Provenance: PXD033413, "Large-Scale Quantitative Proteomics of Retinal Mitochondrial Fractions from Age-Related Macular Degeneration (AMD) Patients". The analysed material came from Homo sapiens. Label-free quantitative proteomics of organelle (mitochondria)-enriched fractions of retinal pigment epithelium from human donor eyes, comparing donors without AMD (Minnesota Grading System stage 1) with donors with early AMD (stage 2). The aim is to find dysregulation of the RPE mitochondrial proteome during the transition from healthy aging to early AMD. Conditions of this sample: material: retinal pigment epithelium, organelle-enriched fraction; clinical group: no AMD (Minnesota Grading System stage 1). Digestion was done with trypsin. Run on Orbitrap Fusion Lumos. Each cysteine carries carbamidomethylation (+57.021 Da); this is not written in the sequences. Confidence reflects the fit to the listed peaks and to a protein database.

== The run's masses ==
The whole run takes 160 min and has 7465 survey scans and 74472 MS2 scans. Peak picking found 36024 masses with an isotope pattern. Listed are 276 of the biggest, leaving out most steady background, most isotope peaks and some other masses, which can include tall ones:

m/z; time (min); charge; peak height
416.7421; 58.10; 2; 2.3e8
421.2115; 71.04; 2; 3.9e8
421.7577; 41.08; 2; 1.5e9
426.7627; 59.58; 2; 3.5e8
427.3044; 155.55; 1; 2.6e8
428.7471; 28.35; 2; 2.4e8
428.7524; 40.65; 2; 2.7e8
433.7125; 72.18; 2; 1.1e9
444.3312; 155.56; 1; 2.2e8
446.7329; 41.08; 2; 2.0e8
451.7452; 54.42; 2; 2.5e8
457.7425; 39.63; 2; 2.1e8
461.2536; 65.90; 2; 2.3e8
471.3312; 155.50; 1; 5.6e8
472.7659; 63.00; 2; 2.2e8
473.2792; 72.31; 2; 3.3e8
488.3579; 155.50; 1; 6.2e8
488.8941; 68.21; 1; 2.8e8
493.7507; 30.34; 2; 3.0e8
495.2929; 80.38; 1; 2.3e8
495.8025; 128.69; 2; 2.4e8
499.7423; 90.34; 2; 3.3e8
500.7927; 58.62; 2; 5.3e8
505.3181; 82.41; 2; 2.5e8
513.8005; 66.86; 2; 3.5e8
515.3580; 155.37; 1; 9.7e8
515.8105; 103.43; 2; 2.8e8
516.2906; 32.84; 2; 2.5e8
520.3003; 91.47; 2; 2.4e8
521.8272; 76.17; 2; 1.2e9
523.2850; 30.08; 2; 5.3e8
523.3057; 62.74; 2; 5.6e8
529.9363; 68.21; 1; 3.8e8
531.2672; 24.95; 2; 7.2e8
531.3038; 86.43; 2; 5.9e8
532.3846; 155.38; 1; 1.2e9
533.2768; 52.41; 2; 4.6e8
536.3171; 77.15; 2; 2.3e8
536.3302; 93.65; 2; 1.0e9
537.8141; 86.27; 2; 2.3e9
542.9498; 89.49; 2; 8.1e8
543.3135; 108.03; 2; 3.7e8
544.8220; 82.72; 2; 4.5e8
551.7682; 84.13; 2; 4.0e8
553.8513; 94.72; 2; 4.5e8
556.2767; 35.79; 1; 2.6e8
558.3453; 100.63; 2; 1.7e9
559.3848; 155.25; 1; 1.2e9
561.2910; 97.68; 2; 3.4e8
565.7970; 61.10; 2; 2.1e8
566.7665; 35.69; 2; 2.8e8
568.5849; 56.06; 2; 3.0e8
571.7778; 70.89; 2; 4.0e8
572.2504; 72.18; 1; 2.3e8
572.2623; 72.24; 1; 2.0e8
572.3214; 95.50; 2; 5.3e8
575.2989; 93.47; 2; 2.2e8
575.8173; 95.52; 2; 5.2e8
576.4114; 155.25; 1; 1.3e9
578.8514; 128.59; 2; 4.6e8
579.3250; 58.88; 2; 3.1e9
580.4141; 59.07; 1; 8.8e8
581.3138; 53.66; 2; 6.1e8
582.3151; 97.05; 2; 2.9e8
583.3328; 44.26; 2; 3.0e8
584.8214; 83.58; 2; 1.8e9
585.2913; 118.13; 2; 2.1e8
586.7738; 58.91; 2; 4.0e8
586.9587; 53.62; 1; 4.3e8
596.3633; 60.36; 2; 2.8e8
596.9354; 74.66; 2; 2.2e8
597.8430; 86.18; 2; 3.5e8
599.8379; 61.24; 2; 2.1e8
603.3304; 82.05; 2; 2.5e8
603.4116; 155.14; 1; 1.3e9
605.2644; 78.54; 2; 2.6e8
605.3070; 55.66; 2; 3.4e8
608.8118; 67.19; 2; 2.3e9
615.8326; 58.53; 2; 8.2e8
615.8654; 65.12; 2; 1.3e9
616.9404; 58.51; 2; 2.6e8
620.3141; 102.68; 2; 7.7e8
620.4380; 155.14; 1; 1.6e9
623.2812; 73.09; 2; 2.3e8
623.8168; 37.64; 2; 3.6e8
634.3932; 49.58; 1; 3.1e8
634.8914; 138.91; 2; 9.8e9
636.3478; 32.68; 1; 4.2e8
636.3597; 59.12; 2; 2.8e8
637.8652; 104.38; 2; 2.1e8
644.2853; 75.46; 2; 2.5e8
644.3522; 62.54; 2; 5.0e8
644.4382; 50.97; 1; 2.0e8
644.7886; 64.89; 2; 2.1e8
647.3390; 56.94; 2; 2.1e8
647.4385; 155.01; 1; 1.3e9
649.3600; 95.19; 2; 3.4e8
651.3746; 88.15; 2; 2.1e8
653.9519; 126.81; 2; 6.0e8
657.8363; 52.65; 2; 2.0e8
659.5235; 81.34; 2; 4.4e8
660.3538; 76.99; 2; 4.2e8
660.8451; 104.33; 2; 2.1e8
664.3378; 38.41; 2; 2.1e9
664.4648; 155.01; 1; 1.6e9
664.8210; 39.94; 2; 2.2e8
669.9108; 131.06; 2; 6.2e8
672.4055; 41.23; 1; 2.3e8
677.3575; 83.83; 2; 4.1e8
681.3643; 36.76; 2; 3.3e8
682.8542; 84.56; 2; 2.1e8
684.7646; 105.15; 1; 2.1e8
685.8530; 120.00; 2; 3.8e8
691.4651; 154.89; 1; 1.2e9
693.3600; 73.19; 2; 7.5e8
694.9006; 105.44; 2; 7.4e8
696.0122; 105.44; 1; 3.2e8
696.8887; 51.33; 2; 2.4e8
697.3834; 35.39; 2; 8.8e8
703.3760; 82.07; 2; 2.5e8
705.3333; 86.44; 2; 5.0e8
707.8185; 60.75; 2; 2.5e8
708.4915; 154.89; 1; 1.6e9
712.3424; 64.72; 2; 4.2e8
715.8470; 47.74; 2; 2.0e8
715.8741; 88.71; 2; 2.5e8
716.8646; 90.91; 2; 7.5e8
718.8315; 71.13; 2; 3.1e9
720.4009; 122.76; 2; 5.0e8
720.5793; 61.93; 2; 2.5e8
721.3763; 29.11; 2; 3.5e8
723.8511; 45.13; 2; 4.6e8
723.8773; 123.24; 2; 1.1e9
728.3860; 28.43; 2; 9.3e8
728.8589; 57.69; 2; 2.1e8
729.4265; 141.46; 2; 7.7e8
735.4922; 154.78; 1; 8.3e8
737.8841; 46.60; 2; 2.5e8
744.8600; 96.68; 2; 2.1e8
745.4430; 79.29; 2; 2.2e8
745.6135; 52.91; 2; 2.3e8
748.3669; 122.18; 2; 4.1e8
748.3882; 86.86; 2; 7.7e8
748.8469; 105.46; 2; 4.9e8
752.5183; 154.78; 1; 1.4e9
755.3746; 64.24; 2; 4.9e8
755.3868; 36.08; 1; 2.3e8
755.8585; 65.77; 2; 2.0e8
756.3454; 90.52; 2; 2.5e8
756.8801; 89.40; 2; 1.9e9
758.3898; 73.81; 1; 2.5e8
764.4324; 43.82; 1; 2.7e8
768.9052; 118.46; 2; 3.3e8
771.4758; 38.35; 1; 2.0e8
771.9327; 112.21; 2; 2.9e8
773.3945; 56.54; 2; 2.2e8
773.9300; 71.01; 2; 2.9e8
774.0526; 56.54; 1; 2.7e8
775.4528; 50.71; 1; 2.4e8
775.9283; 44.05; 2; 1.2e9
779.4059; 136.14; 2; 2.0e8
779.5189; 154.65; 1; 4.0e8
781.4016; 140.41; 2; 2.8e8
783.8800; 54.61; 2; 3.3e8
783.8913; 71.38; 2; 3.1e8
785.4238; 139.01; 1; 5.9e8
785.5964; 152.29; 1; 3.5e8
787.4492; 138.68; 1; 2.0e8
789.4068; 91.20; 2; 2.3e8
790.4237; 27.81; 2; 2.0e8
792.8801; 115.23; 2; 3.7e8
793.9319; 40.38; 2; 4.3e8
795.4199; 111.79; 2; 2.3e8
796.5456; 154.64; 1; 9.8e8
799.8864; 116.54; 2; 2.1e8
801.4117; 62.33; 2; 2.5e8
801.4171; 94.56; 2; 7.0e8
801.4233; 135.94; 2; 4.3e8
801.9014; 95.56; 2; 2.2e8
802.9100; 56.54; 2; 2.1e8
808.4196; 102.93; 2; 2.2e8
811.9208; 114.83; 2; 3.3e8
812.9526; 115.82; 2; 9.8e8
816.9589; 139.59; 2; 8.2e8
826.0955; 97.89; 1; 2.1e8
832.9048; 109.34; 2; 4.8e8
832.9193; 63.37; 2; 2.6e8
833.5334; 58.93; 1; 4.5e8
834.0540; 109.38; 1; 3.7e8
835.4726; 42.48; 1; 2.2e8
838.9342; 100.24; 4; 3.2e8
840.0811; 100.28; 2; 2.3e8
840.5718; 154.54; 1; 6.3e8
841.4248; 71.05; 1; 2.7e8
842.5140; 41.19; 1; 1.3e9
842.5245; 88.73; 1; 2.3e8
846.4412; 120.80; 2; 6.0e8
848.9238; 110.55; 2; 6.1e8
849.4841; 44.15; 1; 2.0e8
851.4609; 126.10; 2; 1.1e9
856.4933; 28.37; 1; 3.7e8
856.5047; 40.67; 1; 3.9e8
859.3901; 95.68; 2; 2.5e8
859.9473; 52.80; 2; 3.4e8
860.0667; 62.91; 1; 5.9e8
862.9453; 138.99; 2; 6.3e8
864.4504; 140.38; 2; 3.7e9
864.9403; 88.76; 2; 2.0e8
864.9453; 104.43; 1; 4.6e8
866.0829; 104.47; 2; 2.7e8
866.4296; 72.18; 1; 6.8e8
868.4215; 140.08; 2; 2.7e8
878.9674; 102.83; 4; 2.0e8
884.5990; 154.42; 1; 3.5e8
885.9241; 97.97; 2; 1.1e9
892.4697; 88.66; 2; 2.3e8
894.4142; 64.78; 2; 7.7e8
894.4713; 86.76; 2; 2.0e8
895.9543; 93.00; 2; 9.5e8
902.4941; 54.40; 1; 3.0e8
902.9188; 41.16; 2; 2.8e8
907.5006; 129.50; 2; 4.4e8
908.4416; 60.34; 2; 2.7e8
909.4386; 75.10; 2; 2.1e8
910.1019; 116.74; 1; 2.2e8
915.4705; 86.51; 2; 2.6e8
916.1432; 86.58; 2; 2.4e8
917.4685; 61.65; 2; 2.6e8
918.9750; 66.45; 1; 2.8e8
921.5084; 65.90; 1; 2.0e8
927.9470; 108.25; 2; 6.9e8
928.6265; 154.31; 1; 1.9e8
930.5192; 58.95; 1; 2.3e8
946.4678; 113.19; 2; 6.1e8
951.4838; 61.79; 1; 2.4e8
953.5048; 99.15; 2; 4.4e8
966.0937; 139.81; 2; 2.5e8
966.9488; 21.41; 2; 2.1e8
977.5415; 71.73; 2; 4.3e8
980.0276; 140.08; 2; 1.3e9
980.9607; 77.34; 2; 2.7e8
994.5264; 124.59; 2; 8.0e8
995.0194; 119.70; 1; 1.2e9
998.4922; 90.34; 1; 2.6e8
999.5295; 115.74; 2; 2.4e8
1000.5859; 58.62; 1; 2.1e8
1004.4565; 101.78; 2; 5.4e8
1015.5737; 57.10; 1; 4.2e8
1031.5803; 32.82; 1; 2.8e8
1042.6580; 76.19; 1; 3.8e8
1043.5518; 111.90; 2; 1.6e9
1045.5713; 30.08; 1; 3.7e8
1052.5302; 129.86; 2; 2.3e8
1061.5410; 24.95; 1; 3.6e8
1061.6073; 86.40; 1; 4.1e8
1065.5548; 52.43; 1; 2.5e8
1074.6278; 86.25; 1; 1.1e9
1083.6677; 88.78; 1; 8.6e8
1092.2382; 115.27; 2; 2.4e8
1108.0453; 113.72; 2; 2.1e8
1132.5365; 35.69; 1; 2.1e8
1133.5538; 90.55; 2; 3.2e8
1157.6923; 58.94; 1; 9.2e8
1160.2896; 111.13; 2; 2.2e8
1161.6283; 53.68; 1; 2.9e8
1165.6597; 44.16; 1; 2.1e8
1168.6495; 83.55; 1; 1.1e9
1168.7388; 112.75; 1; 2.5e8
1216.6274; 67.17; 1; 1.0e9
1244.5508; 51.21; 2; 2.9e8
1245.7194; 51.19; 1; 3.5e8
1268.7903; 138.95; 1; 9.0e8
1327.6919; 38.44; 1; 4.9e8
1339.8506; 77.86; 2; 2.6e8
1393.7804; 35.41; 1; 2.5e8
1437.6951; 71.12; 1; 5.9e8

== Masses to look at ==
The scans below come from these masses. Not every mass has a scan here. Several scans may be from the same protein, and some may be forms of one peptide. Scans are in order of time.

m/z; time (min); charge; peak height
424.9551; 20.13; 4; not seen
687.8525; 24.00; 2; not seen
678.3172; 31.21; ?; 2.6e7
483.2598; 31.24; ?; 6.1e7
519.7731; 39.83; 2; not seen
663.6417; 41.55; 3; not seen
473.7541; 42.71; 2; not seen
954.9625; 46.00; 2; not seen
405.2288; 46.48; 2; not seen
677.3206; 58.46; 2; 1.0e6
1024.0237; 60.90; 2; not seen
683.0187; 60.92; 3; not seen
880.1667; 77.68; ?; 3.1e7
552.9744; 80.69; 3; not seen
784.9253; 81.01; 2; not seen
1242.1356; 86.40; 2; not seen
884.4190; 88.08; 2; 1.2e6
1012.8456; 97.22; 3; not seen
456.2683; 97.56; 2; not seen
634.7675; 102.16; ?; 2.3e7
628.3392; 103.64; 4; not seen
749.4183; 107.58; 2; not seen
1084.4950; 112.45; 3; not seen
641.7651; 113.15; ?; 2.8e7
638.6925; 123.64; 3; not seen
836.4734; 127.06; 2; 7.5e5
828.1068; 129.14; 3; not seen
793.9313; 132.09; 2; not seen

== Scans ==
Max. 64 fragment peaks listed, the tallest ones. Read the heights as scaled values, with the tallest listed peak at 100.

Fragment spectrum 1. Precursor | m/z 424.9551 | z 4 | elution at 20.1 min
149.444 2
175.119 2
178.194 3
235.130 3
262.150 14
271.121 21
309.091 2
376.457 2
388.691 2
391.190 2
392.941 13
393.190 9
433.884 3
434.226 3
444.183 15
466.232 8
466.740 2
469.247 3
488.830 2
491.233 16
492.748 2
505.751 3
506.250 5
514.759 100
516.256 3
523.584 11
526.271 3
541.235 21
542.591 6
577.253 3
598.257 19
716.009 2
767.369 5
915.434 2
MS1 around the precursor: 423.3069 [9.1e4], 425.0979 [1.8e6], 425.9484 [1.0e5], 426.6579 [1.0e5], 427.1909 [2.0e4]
Possible sequences:
- AGPGDRDPPTRGEESR	confident
Source protein: RNA-binding protein FXR2 (FXR2, P51116)
Labelled peaks: 175.119: y1, 262.150: y2, 391.190: y3, 577.253: y5, 466.232: y8++, 514.759: y9++, 433.884: y11+++, 491.233: y13+++, 523.584: y14+++, 392.941: y14++++, 542.591: y15+++, 393.190: b12+++, 505.751: y9-H2O++, 506.250: y9-NH3++, 444.183: internal GDRD, 541.235: internal PGDRD

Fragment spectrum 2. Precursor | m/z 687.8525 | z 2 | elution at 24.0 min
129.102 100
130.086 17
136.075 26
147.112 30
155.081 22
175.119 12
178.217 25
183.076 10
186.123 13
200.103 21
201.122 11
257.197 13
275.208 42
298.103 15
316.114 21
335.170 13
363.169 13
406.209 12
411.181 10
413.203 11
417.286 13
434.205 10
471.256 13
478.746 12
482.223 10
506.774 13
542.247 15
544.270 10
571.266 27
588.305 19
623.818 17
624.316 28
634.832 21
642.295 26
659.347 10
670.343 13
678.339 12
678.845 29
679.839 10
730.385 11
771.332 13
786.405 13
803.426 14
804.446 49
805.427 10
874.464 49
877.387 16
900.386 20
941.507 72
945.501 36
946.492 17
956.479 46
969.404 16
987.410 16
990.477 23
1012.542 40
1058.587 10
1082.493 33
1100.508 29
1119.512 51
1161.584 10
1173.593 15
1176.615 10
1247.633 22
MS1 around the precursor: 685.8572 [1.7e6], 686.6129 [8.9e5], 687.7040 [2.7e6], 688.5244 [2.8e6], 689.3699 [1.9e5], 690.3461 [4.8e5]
Possible sequences:
- GAAYAHAEESIKK	confident
Source protein: 2-hydroxyacyl-CoA lyase 1 (HACL1, Q9UJ83)
Labelled peaks: 147.112: y1, 275.208: y2, 804.446: y7, 941.507: y8, 471.256: y8++, 1012.542: y9, 506.774: y9++, 588.305: y10++, 623.818: y11++, 659.347: y12++, 200.103: b3, 363.169: b4, 434.205: b5, 571.266: b6, 642.295: b7, 771.332: b8, 900.386: b9, 987.410: b10, 1100.508: b11, 129.102: y1-H2O, 130.086: y1-NH3, 257.197: y2-H2O, 969.404: b10-H2O, 1082.493: b11-H2O, 335.170: a4, 406.209: a5, 678.845: precursor-H2O++, 201.122: internal SI, 136.075: immonium Y

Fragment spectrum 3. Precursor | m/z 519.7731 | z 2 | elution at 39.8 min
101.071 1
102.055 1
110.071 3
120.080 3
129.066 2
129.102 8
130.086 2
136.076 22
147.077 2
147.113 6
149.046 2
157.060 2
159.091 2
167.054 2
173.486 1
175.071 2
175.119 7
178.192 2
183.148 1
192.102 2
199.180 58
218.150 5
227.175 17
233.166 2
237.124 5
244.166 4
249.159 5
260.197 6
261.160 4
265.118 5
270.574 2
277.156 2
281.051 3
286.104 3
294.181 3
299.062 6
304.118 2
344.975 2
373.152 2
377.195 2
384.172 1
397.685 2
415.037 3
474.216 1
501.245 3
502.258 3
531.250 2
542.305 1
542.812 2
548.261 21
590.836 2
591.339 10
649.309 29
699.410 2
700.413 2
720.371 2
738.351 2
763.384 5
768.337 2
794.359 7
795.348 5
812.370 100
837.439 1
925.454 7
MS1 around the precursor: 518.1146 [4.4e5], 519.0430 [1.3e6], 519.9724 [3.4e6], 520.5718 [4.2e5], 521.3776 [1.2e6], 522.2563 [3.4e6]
Possible sequences:
- LIYTGNMAR	confident
Source protein: Transmembrane protein 70, mitochondrial (TMEM70, Q9BUB7)
Labelled peaks: 175.119: y1, 377.195: y3, 548.261: y5, 649.309: y6, 812.370: y7, 925.454: y8, 227.175: b2, 474.216: y4-NH3, 794.359: y7-H2O, 795.348: y7-NH3, 397.685: y7-H2O++, 199.180: a2, 237.124: internal YT-CO, 249.159: internal IY-CO, 265.118: internal YT, 277.156: internal IY, 136.076: immonium Y

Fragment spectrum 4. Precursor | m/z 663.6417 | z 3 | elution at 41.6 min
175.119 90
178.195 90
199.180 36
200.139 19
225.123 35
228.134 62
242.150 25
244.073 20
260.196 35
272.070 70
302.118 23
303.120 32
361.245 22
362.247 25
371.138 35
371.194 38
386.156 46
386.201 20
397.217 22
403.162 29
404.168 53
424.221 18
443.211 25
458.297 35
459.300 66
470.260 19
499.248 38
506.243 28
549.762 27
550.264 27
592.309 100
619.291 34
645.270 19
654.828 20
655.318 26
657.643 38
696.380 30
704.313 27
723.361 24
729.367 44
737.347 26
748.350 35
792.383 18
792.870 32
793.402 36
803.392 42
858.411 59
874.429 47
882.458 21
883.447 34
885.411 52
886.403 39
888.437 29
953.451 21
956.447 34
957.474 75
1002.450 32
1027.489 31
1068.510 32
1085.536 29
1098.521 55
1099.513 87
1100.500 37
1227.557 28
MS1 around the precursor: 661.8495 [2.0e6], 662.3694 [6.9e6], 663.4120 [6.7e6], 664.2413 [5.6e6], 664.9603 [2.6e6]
Possible sequences:
- QCVQFVEAAAHESEQQK	probable
Source protein: Myomegalin (PDE4DIP, Q5VU43)
Labelled peaks: 748.350: y6, 885.411: y7, 443.211: y7++, 956.447: y8, 1027.489: y9, 1098.521: y10, 549.762: y10++, 1227.557: y11, 737.347: y13++, 386.201: y3-NH3, 792.383: y14-H2O++, 792.870: y14-NH3++, 272.070: b2-NH3, 371.138: b3-NH3, 645.270: b5-H2O, 657.643: precursor-H2O+++, 371.194: internal VEAA, 550.264: y10++ 13C

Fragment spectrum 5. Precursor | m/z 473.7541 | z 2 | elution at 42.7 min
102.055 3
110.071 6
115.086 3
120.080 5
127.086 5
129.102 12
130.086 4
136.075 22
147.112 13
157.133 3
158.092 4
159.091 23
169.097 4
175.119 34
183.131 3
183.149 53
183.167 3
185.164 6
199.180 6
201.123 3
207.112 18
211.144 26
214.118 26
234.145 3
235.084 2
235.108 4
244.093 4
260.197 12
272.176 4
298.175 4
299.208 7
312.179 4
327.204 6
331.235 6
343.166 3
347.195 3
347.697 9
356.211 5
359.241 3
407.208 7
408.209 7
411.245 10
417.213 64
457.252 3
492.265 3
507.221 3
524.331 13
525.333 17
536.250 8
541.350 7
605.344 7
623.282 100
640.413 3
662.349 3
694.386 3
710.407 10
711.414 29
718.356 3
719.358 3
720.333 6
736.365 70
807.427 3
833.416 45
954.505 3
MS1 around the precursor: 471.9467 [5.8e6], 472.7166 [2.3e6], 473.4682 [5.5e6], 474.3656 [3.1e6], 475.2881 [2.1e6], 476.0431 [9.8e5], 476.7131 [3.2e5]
Possible sequences:
- IPLSEMTR	confident
Source protein: Selenoprotein M (SELENOM, Q8WWX9)
Labelled peaks: 175.119: y1, 407.208: y3, 536.250: y4, 623.282: y5, 736.365: y6, 833.416: y7, 417.213: y7++, 211.144: b2, 158.092: y1-NH3, 718.356: y6-H2O, 408.209: y7-H2O++, 183.149: a2, 201.123: internal LS, 298.175: internal PLS, 102.055: immonium E

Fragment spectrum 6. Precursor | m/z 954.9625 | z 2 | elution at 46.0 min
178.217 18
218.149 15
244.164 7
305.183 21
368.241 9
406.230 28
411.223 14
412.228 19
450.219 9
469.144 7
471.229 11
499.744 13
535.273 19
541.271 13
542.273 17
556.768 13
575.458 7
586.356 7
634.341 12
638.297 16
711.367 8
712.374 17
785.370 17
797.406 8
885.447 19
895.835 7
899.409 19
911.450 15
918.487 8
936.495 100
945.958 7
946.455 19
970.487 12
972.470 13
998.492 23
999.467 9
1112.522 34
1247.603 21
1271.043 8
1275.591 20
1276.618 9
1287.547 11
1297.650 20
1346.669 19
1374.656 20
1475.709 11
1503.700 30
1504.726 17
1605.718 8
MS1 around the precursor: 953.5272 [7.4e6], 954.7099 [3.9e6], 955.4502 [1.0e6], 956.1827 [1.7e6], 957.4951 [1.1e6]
Possible sequences:
- NRAEQWNVNYVETSAK	confident
Source protein: Ras-related protein Ral-A (RALA, P11233)
Labelled peaks: 218.149: y2, 305.183: y3, 406.230: y4, 535.273: y5, 634.341: y6, 797.406: y7, 911.450: y8, 471.229: b4, 785.370: b6, 899.409: b7, 499.744: b8++, 1112.522: b9, 556.768: b9++, 1275.591: b10, 638.297: b10++, 1374.656: b11, 1503.700: b12, 1346.669: a11, 1475.709: a12, 945.958: precursor-H2O++, 946.455: precursor-NH3++

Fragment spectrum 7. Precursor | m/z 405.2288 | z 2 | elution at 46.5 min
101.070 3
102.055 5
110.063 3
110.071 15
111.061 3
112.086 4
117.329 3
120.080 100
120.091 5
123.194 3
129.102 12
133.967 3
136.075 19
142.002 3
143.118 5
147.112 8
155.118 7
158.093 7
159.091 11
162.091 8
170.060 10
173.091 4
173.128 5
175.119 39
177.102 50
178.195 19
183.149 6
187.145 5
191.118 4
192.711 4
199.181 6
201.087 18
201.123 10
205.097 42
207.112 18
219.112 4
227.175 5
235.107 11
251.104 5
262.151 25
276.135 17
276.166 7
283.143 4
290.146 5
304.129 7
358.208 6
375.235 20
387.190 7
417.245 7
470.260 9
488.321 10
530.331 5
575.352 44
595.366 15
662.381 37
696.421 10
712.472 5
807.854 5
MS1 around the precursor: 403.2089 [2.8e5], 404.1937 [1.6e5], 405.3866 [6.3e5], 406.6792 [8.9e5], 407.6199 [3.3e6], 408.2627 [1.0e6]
Possible sequences:
- FSSILSR	confident
Source protein: Non-lysosomal glucosylceramidase (GBA2, Q9HCG7) (or a close relative)
Labelled peaks: 175.119: y1, 262.151: y2, 375.235: y3, 488.321: y4, 575.352: y5, 662.381: y6, 235.107: b2, 158.093: y1-NH3, 358.208: y3-NH3, 304.129: b3-H2O, 207.112: a2, 173.128: internal SI-CO, 199.181: internal IL-CO, 201.123: internal SI, 227.175: internal IL, 112.086: immonium R-NH3, 120.080: immonium F

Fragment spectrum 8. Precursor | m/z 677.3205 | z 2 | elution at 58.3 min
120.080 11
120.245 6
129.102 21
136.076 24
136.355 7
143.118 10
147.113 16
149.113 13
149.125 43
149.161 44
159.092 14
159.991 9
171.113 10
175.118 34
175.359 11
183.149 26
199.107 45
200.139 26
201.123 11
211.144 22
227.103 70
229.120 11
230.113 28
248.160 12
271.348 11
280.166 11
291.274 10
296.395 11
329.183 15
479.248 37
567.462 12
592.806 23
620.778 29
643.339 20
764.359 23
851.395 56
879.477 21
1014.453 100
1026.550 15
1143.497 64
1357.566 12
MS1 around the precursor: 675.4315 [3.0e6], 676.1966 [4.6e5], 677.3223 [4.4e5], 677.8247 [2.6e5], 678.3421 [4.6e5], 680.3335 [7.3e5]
Possible sequences:
- LPEYSSEEIMR	confident
Source protein: E3 ubiquitin-protein ligase HECTD1 (HECTD1, Q9ULT8)
Labelled peaks: 175.118: y1, 764.359: y6, 851.395: y7, 1014.453: y8, 1143.497: y9, 620.778: y10++, 211.144: b2, 183.149: a2, 136.076: immonium Y

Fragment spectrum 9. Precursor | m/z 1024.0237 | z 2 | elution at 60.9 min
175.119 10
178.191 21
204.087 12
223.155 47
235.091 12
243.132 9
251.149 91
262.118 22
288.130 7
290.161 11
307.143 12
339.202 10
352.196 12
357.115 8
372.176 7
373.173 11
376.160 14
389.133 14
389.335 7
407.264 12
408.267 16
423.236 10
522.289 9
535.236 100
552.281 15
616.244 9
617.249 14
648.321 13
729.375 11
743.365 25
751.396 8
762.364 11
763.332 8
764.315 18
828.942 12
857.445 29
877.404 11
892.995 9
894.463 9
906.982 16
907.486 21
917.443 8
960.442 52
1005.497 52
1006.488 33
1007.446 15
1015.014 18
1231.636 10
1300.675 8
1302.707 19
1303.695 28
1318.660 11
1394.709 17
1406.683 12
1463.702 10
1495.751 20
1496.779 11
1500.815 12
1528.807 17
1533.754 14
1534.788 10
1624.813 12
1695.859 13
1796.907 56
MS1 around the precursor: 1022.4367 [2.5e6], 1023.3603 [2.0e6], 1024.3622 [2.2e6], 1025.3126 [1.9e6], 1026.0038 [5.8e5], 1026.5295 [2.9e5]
Possible sequences:
- HLTAETPRPEVSPLQGVSE	confident
Source protein: Protein PTHB1 (BBS9, Q3SYG4)
Labelled peaks: 235.091: y2, 729.375: y7, 1394.709: y13, 1495.751: y14, 1624.813: y15, 1695.859: y16, 1796.907: y17, 251.149: b2, 352.196: b3, 423.236: b4, 552.281: b5, 1231.636: b11, 1318.660: b12, 1528.807: b14, 828.942: b15++, 857.445: b16++, 906.982: b17++, 373.173: y4-H2O, 1300.675: b12-H2O, 223.155: a2, 1500.815: a14, 1015.014: precursor-H2O++, 339.202: internal PLQ, 907.486: b17++ 13C

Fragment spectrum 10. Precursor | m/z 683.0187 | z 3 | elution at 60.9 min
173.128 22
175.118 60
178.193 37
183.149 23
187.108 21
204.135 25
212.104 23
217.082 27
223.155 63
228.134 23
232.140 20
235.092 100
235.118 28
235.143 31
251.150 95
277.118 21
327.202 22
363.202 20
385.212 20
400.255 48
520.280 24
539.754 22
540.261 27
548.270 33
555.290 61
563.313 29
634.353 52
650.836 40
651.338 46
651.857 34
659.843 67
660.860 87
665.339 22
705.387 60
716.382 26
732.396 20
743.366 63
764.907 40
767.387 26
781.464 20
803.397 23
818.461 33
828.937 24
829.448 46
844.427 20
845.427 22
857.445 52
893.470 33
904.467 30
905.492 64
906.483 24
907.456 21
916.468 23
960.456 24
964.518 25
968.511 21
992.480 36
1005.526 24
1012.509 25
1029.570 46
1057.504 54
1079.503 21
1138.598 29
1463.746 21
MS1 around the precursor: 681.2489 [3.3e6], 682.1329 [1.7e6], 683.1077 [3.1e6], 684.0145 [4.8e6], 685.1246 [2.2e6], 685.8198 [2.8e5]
The same neutral mass as scan 9, in a different charge state and at about the same time. Shared peaks include that scan's b2, b15++, b16++ and y2.
Possible sequences:
- HLTAETPRPEVSPLQGVSE	probable
Source protein: Protein PTHB1 (BBS9, Q3SYG4)
Labelled peaks: 235.092: y2, 251.150: b2, 906.483: b8, 659.843: b12++, 764.907: b14++, 828.937: b15++, 857.445: b16++, 217.082: y2-H2O, 650.836: b12-H2O++, 223.155: a2, 651.338: b12-H2O++ 13C
Apparently also in the isolation window: LRETQDPTAQSLAASLSTR, charge 3, m/z 682.36; its peaks: 175.118: y1, 563.313: y5, 634.353: y6, 705.387: y7, 743.366: b6, 1012.509: b9

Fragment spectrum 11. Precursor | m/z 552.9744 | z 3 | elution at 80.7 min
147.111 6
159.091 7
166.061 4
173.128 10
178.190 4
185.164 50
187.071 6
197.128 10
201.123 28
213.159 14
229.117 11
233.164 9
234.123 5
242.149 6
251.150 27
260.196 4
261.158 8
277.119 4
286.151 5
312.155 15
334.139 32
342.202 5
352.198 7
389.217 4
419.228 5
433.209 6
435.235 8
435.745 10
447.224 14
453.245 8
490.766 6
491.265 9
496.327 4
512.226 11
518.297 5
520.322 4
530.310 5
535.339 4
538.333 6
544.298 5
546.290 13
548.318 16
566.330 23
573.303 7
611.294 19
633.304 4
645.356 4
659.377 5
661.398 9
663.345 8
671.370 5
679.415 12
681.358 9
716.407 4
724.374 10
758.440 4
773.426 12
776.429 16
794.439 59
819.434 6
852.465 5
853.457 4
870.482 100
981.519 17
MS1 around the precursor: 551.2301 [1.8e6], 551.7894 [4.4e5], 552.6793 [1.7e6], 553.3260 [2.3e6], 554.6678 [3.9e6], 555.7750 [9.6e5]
Possible sequences:
- IVGEFLQPGGYHVLK	confident
Source protein: Squalene monooxygenase (SQLE, Q14534)
Labelled peaks: 147.111: y1, 260.196: y2, 496.327: y4, 716.407: y6, 773.426: y7, 870.482: y8, 435.745: y8++, 213.159: b2, 546.290: b5, 659.377: b6, 853.457: y8-NH3, 491.265: y9-NH3++, 185.164: a2, 518.297: a5, 334.139: internal GEF, 389.217: internal FLQ, 433.209: internal VGEF, 447.224: internal GEFL, 512.226: internal PGGYH, 611.294: internal PGGYHV

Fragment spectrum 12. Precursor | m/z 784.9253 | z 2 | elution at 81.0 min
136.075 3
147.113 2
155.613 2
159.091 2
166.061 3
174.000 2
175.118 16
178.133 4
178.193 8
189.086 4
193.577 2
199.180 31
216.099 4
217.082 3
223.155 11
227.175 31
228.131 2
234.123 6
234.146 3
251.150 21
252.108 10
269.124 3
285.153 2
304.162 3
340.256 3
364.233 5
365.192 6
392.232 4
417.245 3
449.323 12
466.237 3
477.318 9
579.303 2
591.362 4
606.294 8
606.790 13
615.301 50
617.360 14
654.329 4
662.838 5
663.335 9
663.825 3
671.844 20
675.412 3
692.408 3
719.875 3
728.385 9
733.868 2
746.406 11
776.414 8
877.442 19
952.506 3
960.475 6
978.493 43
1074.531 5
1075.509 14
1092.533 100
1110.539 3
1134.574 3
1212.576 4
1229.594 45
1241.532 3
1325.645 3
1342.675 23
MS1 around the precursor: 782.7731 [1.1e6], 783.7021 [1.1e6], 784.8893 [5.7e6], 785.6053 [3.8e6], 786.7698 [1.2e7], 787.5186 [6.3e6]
Possible sequences:
- IILHNTMESLLER	confident
Source protein: Synaptobrevin homolog YKT6 (YKT6, O15498)
Labelled peaks: 175.118: y1, 304.162: y2, 417.245: y3, 617.360: y5, 746.406: y6, 877.442: y7, 978.493: y8, 1092.533: y9, 1229.594: y10, 615.301: y10++, 1342.675: y11, 671.844: y11++, 728.385: y12++, 227.175: b2, 340.256: b3, 477.318: b4, 591.362: b5, 692.408: b6, 365.192: y6-NH3++, 960.475: y8-H2O, 1074.531: y9-H2O, 1075.509: y9-NH3, 1212.576: y10-NH3, 606.294: y10-H2O++, 606.790: y10-NH3++, 1325.645: y11-NH3, 662.838: y11-H2O++, 663.335: y11-NH3++, 719.875: y12-NH3++, 199.180: a2, 449.323: a4, 776.414: precursor-NH3++, 189.086: internal ES-CO, 216.099: internal NT, 217.082: internal ES, 223.155: internal LH-CO, 251.150: internal LH, 252.108: internal HN, 364.233: internal ILH, 466.237: internal LHNT

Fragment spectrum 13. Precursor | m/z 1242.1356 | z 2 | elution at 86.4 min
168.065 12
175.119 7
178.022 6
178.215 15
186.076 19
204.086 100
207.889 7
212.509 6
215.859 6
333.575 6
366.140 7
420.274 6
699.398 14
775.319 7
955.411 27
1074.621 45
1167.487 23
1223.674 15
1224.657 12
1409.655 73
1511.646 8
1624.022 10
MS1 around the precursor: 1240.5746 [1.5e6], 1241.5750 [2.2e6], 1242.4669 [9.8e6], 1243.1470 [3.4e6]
Possible sequences:
- QKGAKQTFEEMMNYIPDLLVK	possible
Source protein: Sorting nexin-14 (SNX14, Q9Y5W7), if the peptide is right
Labelled peaks: 1074.621: y9, 1409.655: b12

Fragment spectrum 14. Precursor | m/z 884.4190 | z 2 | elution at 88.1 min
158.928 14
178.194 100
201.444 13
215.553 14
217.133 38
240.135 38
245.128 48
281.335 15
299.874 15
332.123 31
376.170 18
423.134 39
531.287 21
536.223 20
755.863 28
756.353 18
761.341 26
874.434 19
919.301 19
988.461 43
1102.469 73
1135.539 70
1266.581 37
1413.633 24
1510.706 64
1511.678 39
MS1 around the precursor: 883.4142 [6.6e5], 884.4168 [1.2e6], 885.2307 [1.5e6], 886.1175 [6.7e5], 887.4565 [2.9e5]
Possible sequences:
- EKPFMFNLDDENIR	confident
Source protein: Pleckstrin homology domain-containing family A member 2 (PLEKHA2, Q9HB19)
Labelled peaks: 531.287: y4, 761.341: y6, 874.434: y7, 988.461: y8, 1135.539: y9, 1266.581: y10, 1413.633: y11, 1510.706: y12, 755.863: y12++, 240.135: b2-H2O, 217.133: internal PF-CO, 245.128: internal PF, 376.170: internal PFM

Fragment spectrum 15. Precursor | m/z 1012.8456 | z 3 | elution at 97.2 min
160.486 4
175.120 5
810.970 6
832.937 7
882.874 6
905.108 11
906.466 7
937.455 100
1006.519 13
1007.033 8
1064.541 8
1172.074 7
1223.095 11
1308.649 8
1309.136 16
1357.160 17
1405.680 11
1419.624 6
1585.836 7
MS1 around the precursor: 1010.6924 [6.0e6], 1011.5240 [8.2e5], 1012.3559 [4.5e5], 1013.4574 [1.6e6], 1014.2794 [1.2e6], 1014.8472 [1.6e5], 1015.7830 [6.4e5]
Possible sequences:
- LLPPGDTSEDSLFTPRPGEGSAPGVLPSSR	probable
Source protein: Pleckstrin homology domain-containing family A member 2 (PLEKHA2, Q9HB19)
Labelled peaks: 175.120: y1, 832.937: y17++, 906.466: y18++, 1006.519: y20++, 1172.074: y23++, 1308.649: y26++, 1357.160: y27++, 905.108: y27+++, 1405.680: y28++, 937.455: y28+++

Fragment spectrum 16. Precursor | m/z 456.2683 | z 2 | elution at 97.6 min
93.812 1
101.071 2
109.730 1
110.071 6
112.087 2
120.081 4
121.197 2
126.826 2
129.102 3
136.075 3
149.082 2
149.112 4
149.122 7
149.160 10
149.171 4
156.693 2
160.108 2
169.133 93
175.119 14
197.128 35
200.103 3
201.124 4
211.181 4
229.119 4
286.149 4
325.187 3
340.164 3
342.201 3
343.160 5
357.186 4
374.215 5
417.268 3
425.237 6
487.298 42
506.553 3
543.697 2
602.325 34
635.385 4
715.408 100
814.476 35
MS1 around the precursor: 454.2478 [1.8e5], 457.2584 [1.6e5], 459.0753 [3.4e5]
Possible sequences:
- PVLDLAQR	confident
Source protein: NADH dehydrogenase [ubiquinone] flavoprotein 2, mitochondrial (NDUFV2, P19404)
Labelled peaks: 175.119: y1, 374.215: y3, 487.298: y4, 602.325: y5, 715.408: y6, 814.476: y7, 197.128: b2, 425.237: b4, 286.149: y2-NH3, 357.186: y3-NH3, 169.133: a2, 200.103: internal AQ, 201.124: internal LD-CO, 229.119: internal LD, 342.201: internal LDL, 101.071: immonium Q, 112.087: immonium R-NH3

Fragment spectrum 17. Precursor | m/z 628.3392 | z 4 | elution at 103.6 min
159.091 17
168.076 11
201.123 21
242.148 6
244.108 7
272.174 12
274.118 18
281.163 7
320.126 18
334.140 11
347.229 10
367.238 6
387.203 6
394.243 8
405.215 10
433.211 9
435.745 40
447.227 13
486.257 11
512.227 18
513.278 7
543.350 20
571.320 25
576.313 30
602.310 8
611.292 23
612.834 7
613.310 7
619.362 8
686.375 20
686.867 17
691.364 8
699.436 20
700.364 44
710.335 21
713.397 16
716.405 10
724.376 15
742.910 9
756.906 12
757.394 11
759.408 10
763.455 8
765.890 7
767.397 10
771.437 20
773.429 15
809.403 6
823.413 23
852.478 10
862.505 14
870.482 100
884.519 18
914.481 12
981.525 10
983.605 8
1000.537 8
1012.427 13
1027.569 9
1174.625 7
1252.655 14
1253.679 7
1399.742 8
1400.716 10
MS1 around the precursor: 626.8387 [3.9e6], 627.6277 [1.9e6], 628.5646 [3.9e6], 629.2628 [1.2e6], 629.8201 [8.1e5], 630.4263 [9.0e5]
Relative to scan 11, this peptide measures about 853.43 Da heavier. Shared peaks include that scan's y6, y7, y8 and y8++.
Possible sequences:
- DLKEPDRIVGEFLQPGGYHVLK	probable
Source protein: Squalene monooxygenase (SQLE, Q14534)
Labelled peaks: 716.405: y6, 773.429: y7, 870.482: y8, 435.745: y8++, 486.257: b4, 1252.655: b11, 700.364: b12++, 756.906: b13++, 981.525: y9-NH3, 691.364: b12-H2O++, 201.123: a2, 334.140: internal GEF, 433.211: internal VGEF, 447.227: internal GEFL, 512.227: internal PGGYH, 513.278: internal YHVL, 611.292: internal PGGYHV

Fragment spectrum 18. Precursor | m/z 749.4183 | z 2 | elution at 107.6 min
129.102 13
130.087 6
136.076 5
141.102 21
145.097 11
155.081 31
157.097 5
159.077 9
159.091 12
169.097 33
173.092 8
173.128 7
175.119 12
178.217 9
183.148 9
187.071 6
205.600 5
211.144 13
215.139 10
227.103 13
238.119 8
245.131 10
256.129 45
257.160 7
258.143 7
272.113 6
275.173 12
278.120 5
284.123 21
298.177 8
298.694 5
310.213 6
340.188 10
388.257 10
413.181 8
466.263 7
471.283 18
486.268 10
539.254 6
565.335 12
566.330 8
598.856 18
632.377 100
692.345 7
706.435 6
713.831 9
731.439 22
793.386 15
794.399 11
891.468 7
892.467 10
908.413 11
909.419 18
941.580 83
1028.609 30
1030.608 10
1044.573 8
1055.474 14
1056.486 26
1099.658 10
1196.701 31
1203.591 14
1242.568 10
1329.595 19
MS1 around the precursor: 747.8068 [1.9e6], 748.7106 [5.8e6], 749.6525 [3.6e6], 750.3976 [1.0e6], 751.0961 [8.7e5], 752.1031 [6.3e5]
Possible sequences:
- ATEPASPLVPFLQK	confident
Source protein: Sorting nexin-14 (SNX14, Q9Y5W7)
Labelled peaks: 275.173: y2, 388.257: y3, 632.377: y5, 731.439: y6, 941.580: y8, 1028.609: y9, 1099.658: y10, 1196.701: y11, 598.856: y11++, 173.092: b2, 129.102: y1-H2O, 130.087: y1-NH3, 257.160: y2-H2O, 258.143: y2-NH3, 155.081: b2-H2O, 284.123: b3-H2O, 539.254: b6-H2O, 145.097: a2, 141.102: internal PA-CO, 159.077: internal AS, 169.097: internal PA, 183.148: internal PL-CO, 211.144: internal PL, 227.103: internal EP, 238.119: internal PAS-H2O, 245.131: internal PF, 256.129: internal PAS, 298.177: internal SPL, 310.213: internal PLV, 466.263: internal PASPL, 486.268: internal PFLQ, 565.335: internal PASPLV

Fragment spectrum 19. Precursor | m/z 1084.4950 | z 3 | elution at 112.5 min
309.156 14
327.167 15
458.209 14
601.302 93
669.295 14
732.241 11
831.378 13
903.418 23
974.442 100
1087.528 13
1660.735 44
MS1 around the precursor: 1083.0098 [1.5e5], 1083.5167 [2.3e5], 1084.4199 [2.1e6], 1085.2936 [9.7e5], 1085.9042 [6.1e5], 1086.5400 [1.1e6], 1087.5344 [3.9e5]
Possible sequences:
- LCLSTDAAAPQTMVMPGGCTTIPESDLEER via the M+1 peak	possible
Source protein: Protein PTHB1 (BBS9, Q3SYG4), if the peptide is right
Labelled peaks: 974.442: y8, 1087.528: y9, 1660.735: y15, 903.418: b9, 309.156: internal PQT-H2O, 327.167: internal PQT, 458.209: internal PQTM

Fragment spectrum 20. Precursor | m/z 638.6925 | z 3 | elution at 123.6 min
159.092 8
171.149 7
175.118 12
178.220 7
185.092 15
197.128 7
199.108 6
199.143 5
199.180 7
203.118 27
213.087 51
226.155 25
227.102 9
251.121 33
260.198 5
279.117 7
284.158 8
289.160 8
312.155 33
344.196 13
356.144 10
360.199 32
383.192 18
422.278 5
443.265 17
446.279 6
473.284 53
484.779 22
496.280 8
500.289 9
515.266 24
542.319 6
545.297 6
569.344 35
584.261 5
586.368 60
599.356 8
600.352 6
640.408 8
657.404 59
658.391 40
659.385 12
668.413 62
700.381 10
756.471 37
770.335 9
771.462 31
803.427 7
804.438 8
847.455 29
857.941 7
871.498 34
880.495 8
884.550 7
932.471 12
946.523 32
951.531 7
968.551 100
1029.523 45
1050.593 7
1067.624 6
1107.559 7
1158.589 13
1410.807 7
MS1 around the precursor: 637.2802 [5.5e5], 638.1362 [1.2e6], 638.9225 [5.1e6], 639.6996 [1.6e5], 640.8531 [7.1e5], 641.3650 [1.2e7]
Possible sequences:
- FMPKPVFVPDVALIANR	confident
Source protein: Protein O-linked-mannose beta-1,4-N-acetylglucosaminyltransferase 2 (POMGNT2, Q8NAT1)
Labelled peaks: 175.118: y1, 289.160: y2, 360.199: y3, 473.284: y4, 586.368: y5, 657.404: y6, 756.471: y7, 871.498: y8, 968.551: y9, 484.779: y9++, 1067.624: y10, 1410.807: y13, 279.117: b2, 700.381: b6, 847.455: b7, 946.523: b8, 1158.589: b10, 569.344: y5-NH3, 951.531: y9-NH3, 1050.593: y10-NH3, 251.121: a2, 185.092: internal PD-CO, 197.128: internal PV, 213.087: internal PD, 226.155: internal PK, 312.155: internal VPD, 344.196: internal PVF, 383.192: internal PDVA, 422.278: internal PKPV, 443.265: internal PVFV, 496.280: internal PDVAL, 668.413: internal PKPVFV

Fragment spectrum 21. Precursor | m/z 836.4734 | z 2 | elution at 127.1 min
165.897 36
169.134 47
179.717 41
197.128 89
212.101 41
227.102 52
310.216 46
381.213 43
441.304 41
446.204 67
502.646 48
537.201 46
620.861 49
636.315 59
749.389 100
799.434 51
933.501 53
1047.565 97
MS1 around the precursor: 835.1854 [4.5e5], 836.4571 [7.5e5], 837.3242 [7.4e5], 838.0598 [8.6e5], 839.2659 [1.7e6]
Possible sequences:
- ANHAELILANPSPVLI	probable
Source protein: Squalene monooxygenase (SQLE, Q14534)
Labelled peaks: 441.304: y4, 636.315: b6, 749.389: b7, 933.501: b9, 1047.565: b10, 381.213: internal PSPV

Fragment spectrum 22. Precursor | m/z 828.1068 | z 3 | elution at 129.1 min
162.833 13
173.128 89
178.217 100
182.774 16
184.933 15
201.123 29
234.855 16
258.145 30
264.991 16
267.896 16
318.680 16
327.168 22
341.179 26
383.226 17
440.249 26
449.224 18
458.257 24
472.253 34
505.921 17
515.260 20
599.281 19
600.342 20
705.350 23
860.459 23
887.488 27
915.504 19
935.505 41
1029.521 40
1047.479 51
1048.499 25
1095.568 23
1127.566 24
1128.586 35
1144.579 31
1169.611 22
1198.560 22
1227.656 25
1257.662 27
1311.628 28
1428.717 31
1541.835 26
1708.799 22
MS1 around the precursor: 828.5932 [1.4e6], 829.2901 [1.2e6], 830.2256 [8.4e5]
Possible sequences:
- SLTGVVNAQALTSAFSPHTKPWIG	probable
Source protein: D-3-phosphoglycerate dehydrogenase (PHGDH, O43175)
Labelled peaks: 472.253: y4, 600.342: y5, 935.505: y8, 1169.611: y10, 1428.717: y13, 201.123: b2, 458.257: b5, 341.179: b4-H2O, 440.249: b5-H2O, 173.128: a2, 258.145: internal TGV

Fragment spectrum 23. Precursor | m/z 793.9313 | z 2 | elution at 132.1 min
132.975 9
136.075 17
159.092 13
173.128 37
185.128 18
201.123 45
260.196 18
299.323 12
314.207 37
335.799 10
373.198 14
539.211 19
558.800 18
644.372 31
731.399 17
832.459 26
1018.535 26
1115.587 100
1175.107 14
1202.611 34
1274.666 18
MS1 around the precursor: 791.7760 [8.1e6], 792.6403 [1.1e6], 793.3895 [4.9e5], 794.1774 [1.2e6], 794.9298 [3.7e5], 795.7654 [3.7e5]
Possible sequences:
- SLLASPWTSPTWLK	confident
Source protein: Lysosomal acid glucosylceramidase (GBA1, P04062)
Labelled peaks: 260.196: y2, 644.372: y5, 832.459: y7, 1018.535: y8, 1115.587: y9, 1202.611: y10, 201.123: b2, 314.207: b3, 173.128: a2, 185.128: internal LA, 159.092: immonium W

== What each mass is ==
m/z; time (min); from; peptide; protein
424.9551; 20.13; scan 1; AGPGDRDPPTRGEESR; FXR2
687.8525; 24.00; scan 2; GAAYAHAEESIKK; HACL1
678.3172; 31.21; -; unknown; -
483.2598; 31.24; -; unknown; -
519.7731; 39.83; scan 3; LIYTGNMAR; TMEM70
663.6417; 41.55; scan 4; QCVQFVEAAAHESEQQK; PDE4DIP
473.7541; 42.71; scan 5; IPLSEMTR; SELENOM
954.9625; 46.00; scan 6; NRAEQWNVNYVETSAK; RALA
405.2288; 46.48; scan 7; FSSILSR; GBA2 (or a close relative)
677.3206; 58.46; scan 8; LPEYSSEEIMR; HECTD1
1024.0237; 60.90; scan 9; HLTAETPRPEVSPLQGVSE; BBS9
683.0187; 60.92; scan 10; HLTAETPRPEVSPLQGVSE; BBS9
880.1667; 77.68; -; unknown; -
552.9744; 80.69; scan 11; IVGEFLQPGGYHVLK; SQLE
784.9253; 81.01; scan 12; IILHNTMESLLER; YKT6
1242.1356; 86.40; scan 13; QKGAKQTFEEMMNYIPDLLVK (uncertain); SNX14, if the peptide is right
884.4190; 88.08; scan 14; EKPFMFNLDDENIR; PLEKHA2
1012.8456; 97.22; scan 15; LLPPGDTSEDSLFTPRPGEGSAPGVLPSSR; PLEKHA2
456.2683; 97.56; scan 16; PVLDLAQR; NDUFV2
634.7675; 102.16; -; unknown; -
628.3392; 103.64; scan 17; DLKEPDRIVGEFLQPGGYHVLK; SQLE
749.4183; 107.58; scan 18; ATEPASPLVPFLQK; SNX14
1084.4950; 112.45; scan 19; LCLSTDAAAPQTMVMPGGCTTIPESDLEER via the M+1 peak (uncertain); BBS9, if the peptide is right
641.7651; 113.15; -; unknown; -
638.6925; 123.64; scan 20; FMPKPVFVPDVALIANR; POMGNT2
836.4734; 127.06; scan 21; ANHAELILANPSPVLI; SQLE
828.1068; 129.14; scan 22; SLTGVVNAQALTSAFSPHTKPWIG; PHGDH
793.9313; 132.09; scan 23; SLLASPWTSPTWLK; GBA1

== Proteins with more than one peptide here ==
- Scans 11, 17 and 21: 3 peptides of Squalene monooxygenase (SQLE, Q14534). These scans cover residues 155-176 and 319-334 of its 574 residues.
- Scans 14 and 15: 2 peptides of Pleckstrin homology domain-containing family A member 2 (PLEKHA2, Q9HB19). These scans cover residues 367-396 and 408-421 of its 425 residues.